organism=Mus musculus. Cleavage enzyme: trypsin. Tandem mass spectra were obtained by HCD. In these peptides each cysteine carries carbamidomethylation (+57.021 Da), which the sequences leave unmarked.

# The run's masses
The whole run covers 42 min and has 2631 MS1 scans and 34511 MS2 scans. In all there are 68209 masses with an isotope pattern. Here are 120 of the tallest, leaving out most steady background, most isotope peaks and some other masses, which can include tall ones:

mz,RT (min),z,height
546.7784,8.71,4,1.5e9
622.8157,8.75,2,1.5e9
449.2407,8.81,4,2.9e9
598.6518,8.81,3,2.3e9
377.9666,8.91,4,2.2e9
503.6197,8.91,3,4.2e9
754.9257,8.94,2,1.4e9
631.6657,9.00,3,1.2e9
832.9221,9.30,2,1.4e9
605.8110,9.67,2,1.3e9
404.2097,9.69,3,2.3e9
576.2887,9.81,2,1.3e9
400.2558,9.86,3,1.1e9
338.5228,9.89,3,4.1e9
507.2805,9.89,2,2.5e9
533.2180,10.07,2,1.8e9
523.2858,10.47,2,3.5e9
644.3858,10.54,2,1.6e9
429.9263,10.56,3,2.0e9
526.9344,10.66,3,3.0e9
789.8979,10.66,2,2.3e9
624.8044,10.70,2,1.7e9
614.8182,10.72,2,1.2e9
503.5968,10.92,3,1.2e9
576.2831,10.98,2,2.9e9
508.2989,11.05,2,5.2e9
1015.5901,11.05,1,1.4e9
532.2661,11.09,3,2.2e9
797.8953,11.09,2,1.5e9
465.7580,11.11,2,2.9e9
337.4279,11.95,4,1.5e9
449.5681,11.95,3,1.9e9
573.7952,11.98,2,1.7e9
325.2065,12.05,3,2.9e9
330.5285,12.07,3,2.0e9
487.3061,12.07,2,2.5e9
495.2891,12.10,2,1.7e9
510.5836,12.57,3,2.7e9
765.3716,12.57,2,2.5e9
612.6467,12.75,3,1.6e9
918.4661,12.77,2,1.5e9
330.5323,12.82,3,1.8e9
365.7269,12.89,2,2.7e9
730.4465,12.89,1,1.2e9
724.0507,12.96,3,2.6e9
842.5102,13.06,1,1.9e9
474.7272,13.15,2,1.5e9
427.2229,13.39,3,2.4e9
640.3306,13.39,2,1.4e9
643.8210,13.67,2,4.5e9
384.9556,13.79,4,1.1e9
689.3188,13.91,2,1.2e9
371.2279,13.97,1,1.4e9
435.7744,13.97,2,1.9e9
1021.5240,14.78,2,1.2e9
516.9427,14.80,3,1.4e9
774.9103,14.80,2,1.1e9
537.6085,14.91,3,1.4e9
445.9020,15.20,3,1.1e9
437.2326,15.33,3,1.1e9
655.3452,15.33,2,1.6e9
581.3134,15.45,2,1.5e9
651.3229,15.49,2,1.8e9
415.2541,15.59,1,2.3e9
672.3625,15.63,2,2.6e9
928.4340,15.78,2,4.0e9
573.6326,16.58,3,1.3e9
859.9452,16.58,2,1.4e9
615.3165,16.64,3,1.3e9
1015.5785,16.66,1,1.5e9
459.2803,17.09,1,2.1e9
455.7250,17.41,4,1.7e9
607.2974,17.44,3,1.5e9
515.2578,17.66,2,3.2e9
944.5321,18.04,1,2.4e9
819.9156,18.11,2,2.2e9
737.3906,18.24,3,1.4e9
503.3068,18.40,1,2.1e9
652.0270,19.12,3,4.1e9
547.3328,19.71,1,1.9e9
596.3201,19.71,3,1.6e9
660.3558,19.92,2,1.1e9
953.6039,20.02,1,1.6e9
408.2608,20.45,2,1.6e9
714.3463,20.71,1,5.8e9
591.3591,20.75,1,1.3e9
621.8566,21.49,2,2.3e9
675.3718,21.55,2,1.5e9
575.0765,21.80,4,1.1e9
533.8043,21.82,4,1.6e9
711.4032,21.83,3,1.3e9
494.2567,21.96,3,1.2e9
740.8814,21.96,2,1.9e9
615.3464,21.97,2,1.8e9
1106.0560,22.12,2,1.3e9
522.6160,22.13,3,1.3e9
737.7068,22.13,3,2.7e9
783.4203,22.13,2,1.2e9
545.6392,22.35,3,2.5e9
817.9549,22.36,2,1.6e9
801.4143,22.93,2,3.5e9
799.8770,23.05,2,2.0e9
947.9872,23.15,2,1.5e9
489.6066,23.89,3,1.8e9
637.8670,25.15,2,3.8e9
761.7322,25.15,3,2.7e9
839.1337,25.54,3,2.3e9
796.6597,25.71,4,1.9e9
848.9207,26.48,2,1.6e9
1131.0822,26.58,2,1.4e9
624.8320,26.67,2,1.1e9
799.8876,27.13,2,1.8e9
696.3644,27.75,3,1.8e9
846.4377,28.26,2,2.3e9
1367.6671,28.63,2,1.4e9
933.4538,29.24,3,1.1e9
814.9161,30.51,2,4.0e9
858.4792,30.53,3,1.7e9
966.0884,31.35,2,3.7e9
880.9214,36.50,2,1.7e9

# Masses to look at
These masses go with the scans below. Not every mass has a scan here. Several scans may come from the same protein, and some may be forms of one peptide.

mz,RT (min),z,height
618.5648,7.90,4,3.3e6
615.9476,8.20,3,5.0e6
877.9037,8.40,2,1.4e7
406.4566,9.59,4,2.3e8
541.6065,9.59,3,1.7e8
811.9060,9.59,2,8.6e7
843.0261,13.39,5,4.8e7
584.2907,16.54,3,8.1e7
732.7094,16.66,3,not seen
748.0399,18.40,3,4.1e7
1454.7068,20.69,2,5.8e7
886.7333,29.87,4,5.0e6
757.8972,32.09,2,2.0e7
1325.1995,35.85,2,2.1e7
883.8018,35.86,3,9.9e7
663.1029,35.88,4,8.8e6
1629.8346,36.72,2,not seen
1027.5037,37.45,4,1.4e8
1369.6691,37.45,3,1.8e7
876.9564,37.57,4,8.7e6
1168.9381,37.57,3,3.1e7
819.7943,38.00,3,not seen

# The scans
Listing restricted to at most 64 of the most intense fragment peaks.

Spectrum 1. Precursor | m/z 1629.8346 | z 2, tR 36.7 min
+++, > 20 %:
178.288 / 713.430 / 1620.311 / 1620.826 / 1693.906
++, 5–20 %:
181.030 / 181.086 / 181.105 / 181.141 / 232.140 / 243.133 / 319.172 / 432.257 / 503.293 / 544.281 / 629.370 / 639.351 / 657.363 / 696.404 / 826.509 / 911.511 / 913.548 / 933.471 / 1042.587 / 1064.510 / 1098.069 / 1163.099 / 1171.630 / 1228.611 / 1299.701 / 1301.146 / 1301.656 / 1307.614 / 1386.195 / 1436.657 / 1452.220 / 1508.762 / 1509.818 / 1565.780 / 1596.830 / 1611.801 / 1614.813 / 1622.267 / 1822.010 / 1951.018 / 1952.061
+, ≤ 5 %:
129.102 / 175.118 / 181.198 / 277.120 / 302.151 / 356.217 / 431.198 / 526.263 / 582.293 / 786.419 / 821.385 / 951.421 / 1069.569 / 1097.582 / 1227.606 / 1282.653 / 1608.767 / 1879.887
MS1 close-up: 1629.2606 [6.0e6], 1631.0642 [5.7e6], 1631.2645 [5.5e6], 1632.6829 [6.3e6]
Top candidate: ELLMGIFEMGWEKPSPIQEESIPIALSGR picked at isotope +1
Confidence in the match: confident
Protein: Probable ATP-dependent RNA helicase DDX6 (Ddx6, P54823)
Annotated peaks: 713.430 [y7]; 1620.826 [prec-NH3 2+]; 1693.906 [y16]; 1620.311 [prec-H2O 2+]; 319.172 [y3]; 503.293 [y5]; 1509.818 [y14]; 1822.010 [y17]; 913.548 [y9]; 1301.656 [y23 2+ 13C]; 1042.587 [y10]; 1163.099 [y21 2+]; 432.257 [y4]; 933.471 [b8]; 826.509 [y8]; 1299.701 [y12]; 1386.195 [y25 2+]; 911.511 [y17 2+]; 657.363 [b6]; 639.351 [b6-H2O]; 544.281 [b5]; 1301.146 [y23 2+]; 1171.630 [y11]; 232.140 [y2]; 629.370 [a6]; 1436.657 [b12]; 1951.018 [y18]; 243.133 [b2]; 1596.830 [y15]; 1064.510 [b9]; 1307.614 [b11]; 696.404 [y7-NH3]; 1097.582 [y20 2+]; 175.118 [y1]; 356.217 [b3]; 526.263 [b5-H2O]; 1282.653 [y12-NH3]; 302.151 [y3-NH3]; 1227.606 [y22 2+]; 786.419 [b7-H2O]; 277.120 [int. FE]

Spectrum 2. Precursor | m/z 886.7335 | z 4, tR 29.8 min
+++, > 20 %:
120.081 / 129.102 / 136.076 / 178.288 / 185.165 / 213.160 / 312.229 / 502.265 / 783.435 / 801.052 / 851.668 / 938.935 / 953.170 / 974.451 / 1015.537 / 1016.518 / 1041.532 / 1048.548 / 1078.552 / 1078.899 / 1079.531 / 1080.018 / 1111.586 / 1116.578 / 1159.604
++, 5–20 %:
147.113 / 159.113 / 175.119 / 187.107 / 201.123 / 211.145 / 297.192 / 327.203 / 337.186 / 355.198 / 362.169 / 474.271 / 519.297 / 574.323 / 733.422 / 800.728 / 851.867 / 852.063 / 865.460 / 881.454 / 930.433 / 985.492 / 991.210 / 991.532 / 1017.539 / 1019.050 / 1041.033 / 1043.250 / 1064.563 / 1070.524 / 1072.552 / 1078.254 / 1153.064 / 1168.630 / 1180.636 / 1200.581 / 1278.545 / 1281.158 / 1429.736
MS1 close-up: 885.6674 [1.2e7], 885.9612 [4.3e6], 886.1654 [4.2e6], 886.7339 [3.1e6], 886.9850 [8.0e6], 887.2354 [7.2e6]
Top candidate: VLVFDIPAKGPNIVLSEELAGHQTPITDIATER
Confidence in the match: fairly confident
Protein: WD repeat-containing protein 54 (Wdr54, Q9R0D8)
Annotated peaks: 213.160 [b2]; 185.165 [a2]; 953.170 [y27 3+]; 120.081 [immonium F]; 1041.532 [y19 2+ 13C]; 1015.537 [y9]; 312.229 [b3]; 1116.578 [y10]; 1281.158 [y24 2+]; 362.169 [int. VFD]; 175.119 [y1]; 1041.033 [y19 2+]; 574.323 [b5]; 327.203 [int. NIV]; 297.192 [int. PAK]; 1078.254 [y30 3+]

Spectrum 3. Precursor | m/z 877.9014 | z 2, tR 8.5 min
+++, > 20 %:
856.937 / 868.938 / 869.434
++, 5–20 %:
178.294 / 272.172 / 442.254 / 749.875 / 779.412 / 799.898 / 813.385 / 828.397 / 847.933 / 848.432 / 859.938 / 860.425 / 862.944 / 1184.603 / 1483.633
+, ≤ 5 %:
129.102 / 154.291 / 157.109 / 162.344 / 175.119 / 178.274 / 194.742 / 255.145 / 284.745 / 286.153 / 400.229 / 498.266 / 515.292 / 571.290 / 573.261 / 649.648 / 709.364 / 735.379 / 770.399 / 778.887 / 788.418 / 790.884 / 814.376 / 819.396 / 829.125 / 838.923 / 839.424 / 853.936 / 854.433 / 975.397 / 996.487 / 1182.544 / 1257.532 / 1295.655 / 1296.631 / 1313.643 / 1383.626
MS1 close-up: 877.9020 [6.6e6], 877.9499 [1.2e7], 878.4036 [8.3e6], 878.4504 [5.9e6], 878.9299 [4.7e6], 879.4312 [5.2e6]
Top candidate: ESRAEGESEAPNPEPR
Confidence in the match: fairly confident
Protein: Serine and arginine-rich splicing factor 4 (Srsf4, Q542V3)
Annotated peaks: 272.172 [y2]; 813.385 [y15 2+]; 1483.633 [b14]; 175.119 [y1]; 255.145 [y2-NH3]; 1182.544 [y11]; 975.397 [b9]; 709.364 [y6]; 1257.532 [b12]; 573.261 [b5]; 996.487 [y9]; 498.266 [y4]; 157.109 [y1-H2O]

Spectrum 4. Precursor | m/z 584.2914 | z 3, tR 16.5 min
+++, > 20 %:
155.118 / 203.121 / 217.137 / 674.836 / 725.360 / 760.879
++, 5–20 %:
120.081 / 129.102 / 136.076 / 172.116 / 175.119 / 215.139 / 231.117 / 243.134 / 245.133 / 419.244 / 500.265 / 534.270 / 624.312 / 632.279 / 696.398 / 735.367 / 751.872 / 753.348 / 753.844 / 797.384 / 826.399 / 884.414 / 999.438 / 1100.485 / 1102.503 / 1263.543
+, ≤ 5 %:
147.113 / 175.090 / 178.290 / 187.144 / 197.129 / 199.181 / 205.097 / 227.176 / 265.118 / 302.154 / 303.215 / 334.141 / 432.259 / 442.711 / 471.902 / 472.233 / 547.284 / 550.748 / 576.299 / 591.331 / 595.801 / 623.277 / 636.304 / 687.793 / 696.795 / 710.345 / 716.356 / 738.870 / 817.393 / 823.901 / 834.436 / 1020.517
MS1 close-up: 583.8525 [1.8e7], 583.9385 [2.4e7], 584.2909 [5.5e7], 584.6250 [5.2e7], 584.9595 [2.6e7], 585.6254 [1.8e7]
Top candidate: VMATTGGTNLRDDIMR
Confidence in the match: confident
Protein: Probable ATP-dependent RNA helicase DDX6 (Ddx6, P54823)
Annotated peaks: 760.879 [y14 2+]; 203.121 [a2]; 725.360 [y13 2+]; 674.836 [y12 2+]; 624.312 [y11 2+]; 826.399 [y15 2+]; 231.117 [b2]; 175.119 [y1]; 751.872 [y14-H2O 2+]; 419.244 [y3]; 534.270 [y4]; 302.154 [b3]; 595.801 [y10 2+]; 817.393 [y15-H2O 2+]; 716.356 [y13-H2O 2+]
Likely co-fragmented peptide: MLLEYTDSSYDEKR (3+), giving 245.133 [b2]; 303.215 [y2]; 432.259 [y3]; 547.284 [y4]; 710.345 [y5]; 797.384 [y6]; 884.414 [y7]; 999.438 [y8]; 1100.485 [y9]; 1263.543 [y10]

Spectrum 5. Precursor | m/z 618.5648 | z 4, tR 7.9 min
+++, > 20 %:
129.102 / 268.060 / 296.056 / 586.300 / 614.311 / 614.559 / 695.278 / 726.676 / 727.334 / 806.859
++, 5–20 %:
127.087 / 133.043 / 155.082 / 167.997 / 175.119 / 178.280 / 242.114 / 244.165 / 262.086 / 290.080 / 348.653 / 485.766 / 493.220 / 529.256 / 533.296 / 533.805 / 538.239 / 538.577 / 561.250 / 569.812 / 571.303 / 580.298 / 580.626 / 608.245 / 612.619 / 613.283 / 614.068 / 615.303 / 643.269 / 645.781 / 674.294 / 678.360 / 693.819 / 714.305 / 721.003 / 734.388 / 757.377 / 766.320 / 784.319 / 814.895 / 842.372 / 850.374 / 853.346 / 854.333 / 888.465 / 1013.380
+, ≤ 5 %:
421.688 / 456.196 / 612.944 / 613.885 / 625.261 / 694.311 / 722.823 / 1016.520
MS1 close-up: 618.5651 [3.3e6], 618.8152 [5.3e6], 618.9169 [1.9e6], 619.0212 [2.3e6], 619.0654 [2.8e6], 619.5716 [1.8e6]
Top candidate: unassigned

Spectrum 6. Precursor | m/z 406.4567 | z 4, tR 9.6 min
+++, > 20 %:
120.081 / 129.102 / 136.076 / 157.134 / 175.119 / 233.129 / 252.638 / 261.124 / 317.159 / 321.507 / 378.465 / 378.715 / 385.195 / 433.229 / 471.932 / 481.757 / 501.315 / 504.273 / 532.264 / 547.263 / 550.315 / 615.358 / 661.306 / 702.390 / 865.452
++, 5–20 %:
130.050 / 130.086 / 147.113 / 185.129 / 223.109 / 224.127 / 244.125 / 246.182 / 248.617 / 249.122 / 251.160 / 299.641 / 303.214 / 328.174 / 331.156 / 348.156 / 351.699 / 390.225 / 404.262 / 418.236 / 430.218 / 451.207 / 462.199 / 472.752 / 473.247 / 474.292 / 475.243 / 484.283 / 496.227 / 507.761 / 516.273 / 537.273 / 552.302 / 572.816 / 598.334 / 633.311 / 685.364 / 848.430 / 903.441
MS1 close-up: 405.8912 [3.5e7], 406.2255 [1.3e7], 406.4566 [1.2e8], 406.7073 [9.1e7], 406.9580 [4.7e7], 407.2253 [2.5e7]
Top candidate: GGNRFEPYSNPTKR
Confidence in the match: confident
Protein: Heterogeneous nuclear ribonucleoprotein M (Hnrnpm, Q9D0E1)
Annotated peaks: 702.390 [y6]; 481.757 [y8 2+]; 501.315 [y4]; 233.129 [int. PY-CO]; 120.081 [immonium F]; 865.452 [y7]; 321.507 [y8 3+]; 385.195 [b4]; 433.229 [y7 2+]; 661.306 [b6]; 136.076 [immonium Y]; 532.264 [b5]; 175.119 [y1]; 615.358 [y5]; 261.124 [int. PY]; 547.263 [int. NRFE]; 633.311 [a6]; 251.160 [y4 2+]; 685.364 [y6-NH3]; 351.699 [y6 2+]; 537.273 [y9-H2O 2+]; 404.262 [y3]; 328.174 [int. GNR]; 473.247 [y8-NH3 2+]; 472.752 [y8-H2O 2+]; 303.214 [y2]; 475.243 [int. GNRF]; 348.156 [int. PYS]; 484.283 [y4-NH3]; 598.334 [y5-NH3]; 462.199 [int. PYSN]; 331.156 [b6 2+]; 848.430 [y7-NH3]

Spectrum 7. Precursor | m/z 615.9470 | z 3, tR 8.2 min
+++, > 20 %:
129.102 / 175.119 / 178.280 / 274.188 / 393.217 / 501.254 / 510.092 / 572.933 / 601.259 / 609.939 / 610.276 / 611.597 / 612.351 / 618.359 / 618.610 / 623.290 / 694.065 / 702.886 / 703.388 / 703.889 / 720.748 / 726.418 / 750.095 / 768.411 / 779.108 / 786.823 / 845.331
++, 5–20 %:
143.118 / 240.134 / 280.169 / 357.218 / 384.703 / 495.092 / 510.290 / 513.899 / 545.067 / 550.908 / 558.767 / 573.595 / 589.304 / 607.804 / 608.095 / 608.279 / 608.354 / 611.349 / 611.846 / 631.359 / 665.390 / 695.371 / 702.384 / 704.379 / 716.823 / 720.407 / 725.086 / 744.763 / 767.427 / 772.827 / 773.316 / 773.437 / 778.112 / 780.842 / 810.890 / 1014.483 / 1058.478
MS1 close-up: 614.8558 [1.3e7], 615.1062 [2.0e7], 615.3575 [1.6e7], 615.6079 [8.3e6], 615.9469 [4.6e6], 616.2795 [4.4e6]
Top candidate: EREADEDSEPEREVR
Confidence in the match: confident
Protein: Ubiquitin carboxyl-terminal hydrolase 39 (Usp39, Q3TIX9)
Annotated peaks: 501.254 [y8 2+]; 175.119 [y1]; 610.276 [prec-NH3 3+]; 609.939 [prec-H2O 3+]; 393.217 [y6 2+]; 845.331 [b7]; 274.188 [y2]; 572.933 [y14 3+]; 786.823 [b13 2+]; 601.259 [b5]; 623.290 [y10 2+]; 384.703 [y6-NH3 2+]; 780.842 [y13 2+]; 558.767 [y9 2+]; 280.169 [y4 2+]

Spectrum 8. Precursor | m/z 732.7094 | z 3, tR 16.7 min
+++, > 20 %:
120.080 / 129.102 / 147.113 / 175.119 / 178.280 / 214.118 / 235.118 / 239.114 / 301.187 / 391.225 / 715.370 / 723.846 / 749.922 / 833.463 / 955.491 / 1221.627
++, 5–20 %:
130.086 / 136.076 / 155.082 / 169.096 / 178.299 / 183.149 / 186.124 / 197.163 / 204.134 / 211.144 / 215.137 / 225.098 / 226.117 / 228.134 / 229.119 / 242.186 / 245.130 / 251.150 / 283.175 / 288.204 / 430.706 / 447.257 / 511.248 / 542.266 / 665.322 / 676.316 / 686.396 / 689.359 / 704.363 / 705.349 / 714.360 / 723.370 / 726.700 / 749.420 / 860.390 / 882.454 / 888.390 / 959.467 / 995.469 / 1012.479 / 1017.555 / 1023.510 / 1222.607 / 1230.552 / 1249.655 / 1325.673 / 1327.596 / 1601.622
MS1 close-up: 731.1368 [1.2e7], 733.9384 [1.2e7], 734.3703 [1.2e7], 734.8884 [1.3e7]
Top candidate: THNEHLAGVLKDYSDITPGK picked at isotope +1
Confidence in the match: fairly confident
Protein: General transcription factor IIE subunit 2 (Gtf2e2, Q9D902)
Annotated peaks: 129.102 [y1-H2O]; 301.187 [y3]; 147.113 [y1]; 239.114 [b2]; 136.076 [immonium Y]; 430.706 [b8 2+]; 995.469 [y9]; 204.134 [y2]; 130.086 [y1-NH3]; 283.175 [y3-H2O]; 726.700 [prec-NH3 3+]; 959.467 [b9]; 228.134 [int. AGV]; 186.124 [y2-H2O]

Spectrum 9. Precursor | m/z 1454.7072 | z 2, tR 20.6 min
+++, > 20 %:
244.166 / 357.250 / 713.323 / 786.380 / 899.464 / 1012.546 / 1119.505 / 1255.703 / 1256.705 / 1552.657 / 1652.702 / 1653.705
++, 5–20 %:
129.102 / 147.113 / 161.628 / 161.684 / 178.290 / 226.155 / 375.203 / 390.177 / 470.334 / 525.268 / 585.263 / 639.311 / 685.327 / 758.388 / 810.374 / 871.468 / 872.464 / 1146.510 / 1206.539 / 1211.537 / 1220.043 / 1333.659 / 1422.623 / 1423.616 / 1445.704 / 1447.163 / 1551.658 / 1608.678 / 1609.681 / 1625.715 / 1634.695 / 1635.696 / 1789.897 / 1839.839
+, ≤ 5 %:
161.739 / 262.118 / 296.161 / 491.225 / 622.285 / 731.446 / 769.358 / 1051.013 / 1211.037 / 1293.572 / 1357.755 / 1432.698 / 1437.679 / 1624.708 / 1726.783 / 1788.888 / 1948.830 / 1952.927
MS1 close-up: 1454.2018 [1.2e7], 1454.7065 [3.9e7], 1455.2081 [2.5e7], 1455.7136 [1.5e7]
Top candidate: no peptide assigned

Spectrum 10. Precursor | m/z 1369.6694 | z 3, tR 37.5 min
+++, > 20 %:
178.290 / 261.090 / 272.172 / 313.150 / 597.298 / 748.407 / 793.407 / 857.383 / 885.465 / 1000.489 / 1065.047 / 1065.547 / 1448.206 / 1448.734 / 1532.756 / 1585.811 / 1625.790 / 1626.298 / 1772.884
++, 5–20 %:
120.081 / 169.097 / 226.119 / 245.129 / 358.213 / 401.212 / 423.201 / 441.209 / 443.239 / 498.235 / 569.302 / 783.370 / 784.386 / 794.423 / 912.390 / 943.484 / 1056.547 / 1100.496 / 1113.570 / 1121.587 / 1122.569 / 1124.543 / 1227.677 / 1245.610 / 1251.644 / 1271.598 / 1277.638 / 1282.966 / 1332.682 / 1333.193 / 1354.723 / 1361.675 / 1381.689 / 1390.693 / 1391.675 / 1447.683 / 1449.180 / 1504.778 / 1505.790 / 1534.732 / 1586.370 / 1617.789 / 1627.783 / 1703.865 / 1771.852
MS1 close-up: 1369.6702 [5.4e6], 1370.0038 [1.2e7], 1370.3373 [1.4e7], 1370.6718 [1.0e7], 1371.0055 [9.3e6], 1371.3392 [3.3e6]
Top candidate: MEPAGSQGVWGLDDFQFLPFIWGSSQLIDHPHLEPR
Confidence in the match: fairly confident
Protein: Serine/threonine-protein phosphatase 2A activator (Ptpa, P58389)
Annotated peaks: 1065.547 [y18 2+ 13C]; 748.407 [y6]; 885.465 [y7]; 272.172 [y2]; 1626.298 [y27 2+ 13C]; 1065.047 [y18 2+]; 793.407 [y14 2+]; 857.383 [b9]; 1532.756 [y26 2+]; 261.090 [b2]; 1000.489 [y8]; 1625.790 [y27 2+]; 1585.811 [y14]; 313.150 [int. PAGS]; 1333.193 [y22 2+ 13C]; 1282.966 [y34 3+]; 443.239 [y7 2+]; 1771.852 [y15]; 169.097 [int. PA]; 441.209 [int. PAGSQ]; 245.129 [int. PF]; 1113.570 [y9]; 1121.587 [y19 2+]; 226.119 [int. PAG]; 1703.865 [y29 2+]; 401.212 [y3]; 358.213 [int. FLP]; 1354.723 [y11]; 1381.689 [y23-NH3 2+]; 1100.496 [b11]; 120.081 [immonium F]; 423.201 [int. FQF]; 1056.547 [y18-NH3 2+]; 1332.682 [y22 2+]

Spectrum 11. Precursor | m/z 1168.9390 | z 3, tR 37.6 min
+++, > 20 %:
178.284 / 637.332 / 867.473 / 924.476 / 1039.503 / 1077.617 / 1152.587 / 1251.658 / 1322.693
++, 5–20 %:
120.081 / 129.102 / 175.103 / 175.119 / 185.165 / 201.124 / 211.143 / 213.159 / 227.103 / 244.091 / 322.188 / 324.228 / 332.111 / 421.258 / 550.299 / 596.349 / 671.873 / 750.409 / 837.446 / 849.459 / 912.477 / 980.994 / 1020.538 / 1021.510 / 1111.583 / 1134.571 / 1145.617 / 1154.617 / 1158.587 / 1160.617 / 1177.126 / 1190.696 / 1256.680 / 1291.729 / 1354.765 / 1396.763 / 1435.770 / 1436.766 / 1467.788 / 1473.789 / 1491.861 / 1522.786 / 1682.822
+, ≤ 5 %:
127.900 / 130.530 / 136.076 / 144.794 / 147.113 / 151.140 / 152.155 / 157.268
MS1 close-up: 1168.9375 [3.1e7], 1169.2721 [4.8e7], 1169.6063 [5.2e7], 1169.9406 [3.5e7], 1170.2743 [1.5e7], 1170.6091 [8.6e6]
Top candidate: LVFSPHSVPLLTSLSEDCSLAVLDSSLSEVFR
Confidence in the match: confident
Protein: Methylosome protein WDR77 (Wdr77, Q99J09)
Annotated peaks: 1152.587 [y10]; 1039.503 [y9]; 1322.693 [y12]; 924.476 [y8]; 1251.658 [y11]; 867.473 [b8]; 637.332 [y5]; 1077.617 [b10]; 837.446 [y7]; 1522.786 [y14]; 175.119 [y1]; 750.409 [y6]; 322.188 [y2]; 849.459 [b8-H2O]; 550.299 [y4]; 421.258 [y3]; 1190.696 [b11]; 1491.861 [b14]; 1436.766 [y13 13C]; 1021.510 [y9-H2O]; 185.165 [a2]; 213.159 [b2]; 1134.571 [y10-H2O]; 1435.770 [y13]; 1291.729 [b12]; 120.081 [immonium F]; 1177.126 [b22 2+]; 1682.822 [y15]; 332.111 [int. SED]; 211.143 [int. PL]; 201.124 [int. SL]; 324.228 [int. PLL]

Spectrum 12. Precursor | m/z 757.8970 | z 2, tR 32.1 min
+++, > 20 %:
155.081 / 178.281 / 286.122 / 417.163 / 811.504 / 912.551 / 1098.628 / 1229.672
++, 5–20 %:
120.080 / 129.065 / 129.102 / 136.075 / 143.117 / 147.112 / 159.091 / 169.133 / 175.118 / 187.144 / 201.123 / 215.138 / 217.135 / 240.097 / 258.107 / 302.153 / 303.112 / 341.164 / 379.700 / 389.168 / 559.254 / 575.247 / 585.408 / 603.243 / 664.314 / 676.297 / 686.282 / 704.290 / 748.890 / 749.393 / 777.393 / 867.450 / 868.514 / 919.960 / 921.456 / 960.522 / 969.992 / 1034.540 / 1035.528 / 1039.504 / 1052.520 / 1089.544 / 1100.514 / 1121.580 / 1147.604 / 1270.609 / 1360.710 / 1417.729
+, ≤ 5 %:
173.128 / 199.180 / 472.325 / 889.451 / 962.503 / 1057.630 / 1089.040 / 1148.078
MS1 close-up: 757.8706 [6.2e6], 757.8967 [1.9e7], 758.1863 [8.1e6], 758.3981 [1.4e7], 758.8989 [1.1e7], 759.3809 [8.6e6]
Top candidate: PGMMWTPELALLR
Confidence in the match: confident
Protein: Tetratricopeptide repeat protein 27 (Ttc27, Q8CD92)
Annotated peaks: 811.504 [y7]; 1098.628 [y9]; 912.551 [y8]; 286.122 [b3]; 155.081 [b2]; 1229.672 [y10]; 417.163 [b4]; 603.243 [b5]; 389.168 [a4]; 575.247 [a5]; 159.091 [immonium W]; 749.393 [prec-H2O 2+ 13C]; 175.118 [y1]; 704.290 [b6]; 748.890 [prec-H2O 2+]; 686.282 [b6-H2O]; 1417.729 [y12]; 1360.710 [y11]; 676.297 [a6]; 585.408 [y5]; 472.325 [y4]

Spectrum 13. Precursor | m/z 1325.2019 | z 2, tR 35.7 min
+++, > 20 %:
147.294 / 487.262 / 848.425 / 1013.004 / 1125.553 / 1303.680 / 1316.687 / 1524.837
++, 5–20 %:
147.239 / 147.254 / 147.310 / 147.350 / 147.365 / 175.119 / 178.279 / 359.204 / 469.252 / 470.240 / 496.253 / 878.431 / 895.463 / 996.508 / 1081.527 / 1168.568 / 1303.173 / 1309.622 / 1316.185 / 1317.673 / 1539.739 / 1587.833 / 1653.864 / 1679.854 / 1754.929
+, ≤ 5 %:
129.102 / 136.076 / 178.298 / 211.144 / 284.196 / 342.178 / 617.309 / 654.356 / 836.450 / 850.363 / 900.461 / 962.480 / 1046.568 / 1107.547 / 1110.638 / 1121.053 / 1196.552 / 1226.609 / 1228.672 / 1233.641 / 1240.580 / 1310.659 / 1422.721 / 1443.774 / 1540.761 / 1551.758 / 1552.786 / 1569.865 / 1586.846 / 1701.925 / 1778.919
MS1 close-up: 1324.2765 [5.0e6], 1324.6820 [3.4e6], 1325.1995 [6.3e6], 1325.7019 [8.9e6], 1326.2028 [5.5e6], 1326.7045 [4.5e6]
Top candidate: LVALLDTLDRWIDETPPVDQPSR
Confidence in the match: confident
Protein: Serine/threonine-protein phosphatase 2A activator (Ptpa, P58389)
Annotated peaks: 487.262 [y4]; 1125.553 [y10]; 848.425 [y14 2+]; 1524.837 [b13]; 1013.004 [y17 2+]; 1316.687 [prec-NH3 2+]; 895.463 [y8]; 996.508 [y9]; 470.240 [y4-NH3]; 1316.185 [prec-H2O 2+]; 469.252 [y4-H2O]; 359.204 [y3]; 175.119 [y1]; 1754.929 [b15]; 1539.739 [y13]; 878.431 [y8-NH3]; 342.178 [y3-NH3]; 284.196 [b3]; 1240.580 [y11]; 1107.547 [y10-H2O]; 962.480 [y16 2+]
Likely co-fragmented peptide: ALTTGDISLVKELLDSGINVDSSFR (2+), giving 496.253 [y4]; 1081.527 [y10]; 1196.552 [y11]; 1228.672 [b12]; 1422.721 [y13]; 1551.758 [y14]; 1569.865 [b15]; 1679.854 [y15]; 1778.919 [y16]

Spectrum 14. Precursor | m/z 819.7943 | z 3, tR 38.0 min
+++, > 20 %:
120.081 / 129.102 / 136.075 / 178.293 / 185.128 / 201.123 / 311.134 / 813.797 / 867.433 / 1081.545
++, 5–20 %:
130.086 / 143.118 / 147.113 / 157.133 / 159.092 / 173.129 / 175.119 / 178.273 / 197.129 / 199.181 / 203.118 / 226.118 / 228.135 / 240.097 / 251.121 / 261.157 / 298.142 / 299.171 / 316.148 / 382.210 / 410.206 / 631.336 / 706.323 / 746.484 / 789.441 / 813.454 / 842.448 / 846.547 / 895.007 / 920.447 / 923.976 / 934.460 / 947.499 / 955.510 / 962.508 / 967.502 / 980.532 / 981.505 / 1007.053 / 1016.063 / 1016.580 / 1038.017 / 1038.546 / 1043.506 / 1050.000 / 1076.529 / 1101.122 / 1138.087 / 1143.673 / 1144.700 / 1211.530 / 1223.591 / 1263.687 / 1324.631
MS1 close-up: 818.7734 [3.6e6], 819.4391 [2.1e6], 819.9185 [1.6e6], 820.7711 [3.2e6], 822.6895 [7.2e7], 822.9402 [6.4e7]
Top candidate: no confident match

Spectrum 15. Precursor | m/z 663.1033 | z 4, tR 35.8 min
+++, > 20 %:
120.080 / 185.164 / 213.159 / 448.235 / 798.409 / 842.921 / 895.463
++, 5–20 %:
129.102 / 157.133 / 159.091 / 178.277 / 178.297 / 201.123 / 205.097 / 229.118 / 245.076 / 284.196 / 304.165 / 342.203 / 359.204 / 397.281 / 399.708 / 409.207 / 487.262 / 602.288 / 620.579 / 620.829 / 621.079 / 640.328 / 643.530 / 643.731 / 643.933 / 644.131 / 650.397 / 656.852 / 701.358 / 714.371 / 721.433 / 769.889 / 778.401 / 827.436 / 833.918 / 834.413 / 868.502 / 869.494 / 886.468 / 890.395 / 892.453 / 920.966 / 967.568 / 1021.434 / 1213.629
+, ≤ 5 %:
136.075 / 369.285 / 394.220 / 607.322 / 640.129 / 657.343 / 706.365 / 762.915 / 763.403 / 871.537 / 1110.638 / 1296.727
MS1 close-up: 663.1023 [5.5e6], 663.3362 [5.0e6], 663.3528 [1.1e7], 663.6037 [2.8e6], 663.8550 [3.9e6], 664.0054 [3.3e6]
The same neutral mass as scan 13, at another charge and at about the same time. The peaks in common include that scan's b3, y3, y4 and y8.
Top candidate: LVALLDTLDRWIDETPPVDQPSR
Confidence in the match: confident
Protein: Serine/threonine-protein phosphatase 2A activator (Ptpa, P58389)
Annotated peaks: 448.235 [y8 2+]; 798.409 [y7]; 185.164 [a2]; 895.463 [y8]; 213.159 [b2]; 284.196 [b3]; 602.288 [y5]; 399.708 [y7 2+]; 487.262 [y4]; 359.204 [y3]; 229.118 [int. LD]; 701.358 [y6]; 397.281 [b4]; 159.091 [immonium W]; 201.123 [int. LD-CO]; 342.203 [int. LLD]; 245.076 [int. DE]; 409.207 [int. PPVD]; 1296.727 [b11]; 369.285 [a4]
Likely co-fragmented peptide: FGVEQDVDMVFASFIRK (3+), giving 205.097 [b2]; 304.165 [b3]; 650.397 [y5]; 721.433 [y6]; 868.502 [y7]; 967.568 [y8]; 1021.434 [b9]

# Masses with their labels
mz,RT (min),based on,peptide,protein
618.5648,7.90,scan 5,unknown,-
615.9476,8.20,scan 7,EREADEDSEPEREVR,Usp39
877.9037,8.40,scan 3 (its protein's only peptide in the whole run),ESRAEGESEAPNPEPR,Srsf4 (rests on one peptide)
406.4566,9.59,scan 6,GGNRFEPYSNPTKR,Hnrnpm
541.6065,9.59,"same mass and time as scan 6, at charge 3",GGNRFEPYSNPTKR,Hnrnpm
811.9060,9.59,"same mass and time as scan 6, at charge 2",GGNRFEPYSNPTKR,Hnrnpm
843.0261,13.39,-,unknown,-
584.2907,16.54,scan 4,VMATTGGTNLRDDIMR,Ddx6
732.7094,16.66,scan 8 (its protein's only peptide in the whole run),THNEHLAGVLKDYSDITPGK picked at isotope +1,Gtf2e2 (rests on one peptide)
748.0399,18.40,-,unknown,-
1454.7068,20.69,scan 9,unknown,-
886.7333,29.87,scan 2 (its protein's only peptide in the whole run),VLVFDIPAKGPNIVLSEELAGHQTPITDIATER,Wdr54 (rests on one peptide)
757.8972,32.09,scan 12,PGMMWTPELALLR,Ttc27
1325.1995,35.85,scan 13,LVALLDTLDRWIDETPPVDQPSR,Ptpa
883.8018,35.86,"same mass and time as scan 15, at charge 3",LVALLDTLDRWIDETPPVDQPSR,Ptpa
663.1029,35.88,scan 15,LVALLDTLDRWIDETPPVDQPSR,Ptpa
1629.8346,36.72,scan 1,ELLMGIFEMGWEKPSPIQEESIPIALSGR picked at isotope +1,Ddx6
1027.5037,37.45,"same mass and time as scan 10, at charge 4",MEPAGSQGVWGLDDFQFLPFIWGSSQLIDHPHLEPR,Ptpa
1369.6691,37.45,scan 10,MEPAGSQGVWGLDDFQFLPFIWGSSQLIDHPHLEPR,Ptpa
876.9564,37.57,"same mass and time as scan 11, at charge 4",LVFSPHSVPLLTSLSEDCSLAVLDSSLSEVFR,Wdr77
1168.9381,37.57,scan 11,LVFSPHSVPLLTSLSEDCSLAVLDSSLSEVFR,Wdr77
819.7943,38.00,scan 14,unknown,-

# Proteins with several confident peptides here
- Scans 1 and 4: 2 peptides of Probable ATP-dependent RNA helicase DDX6 (Ddx6, P54823). These scans cover residues 106-134 and 196-211 of its 483 residues.
- Scans 10, 13 and 15: 2 peptides of Serine/threonine-protein phosphatase 2A activator (Ptpa, P58389). These scans cover residues 77-99 and 201-236 of its 323 residues.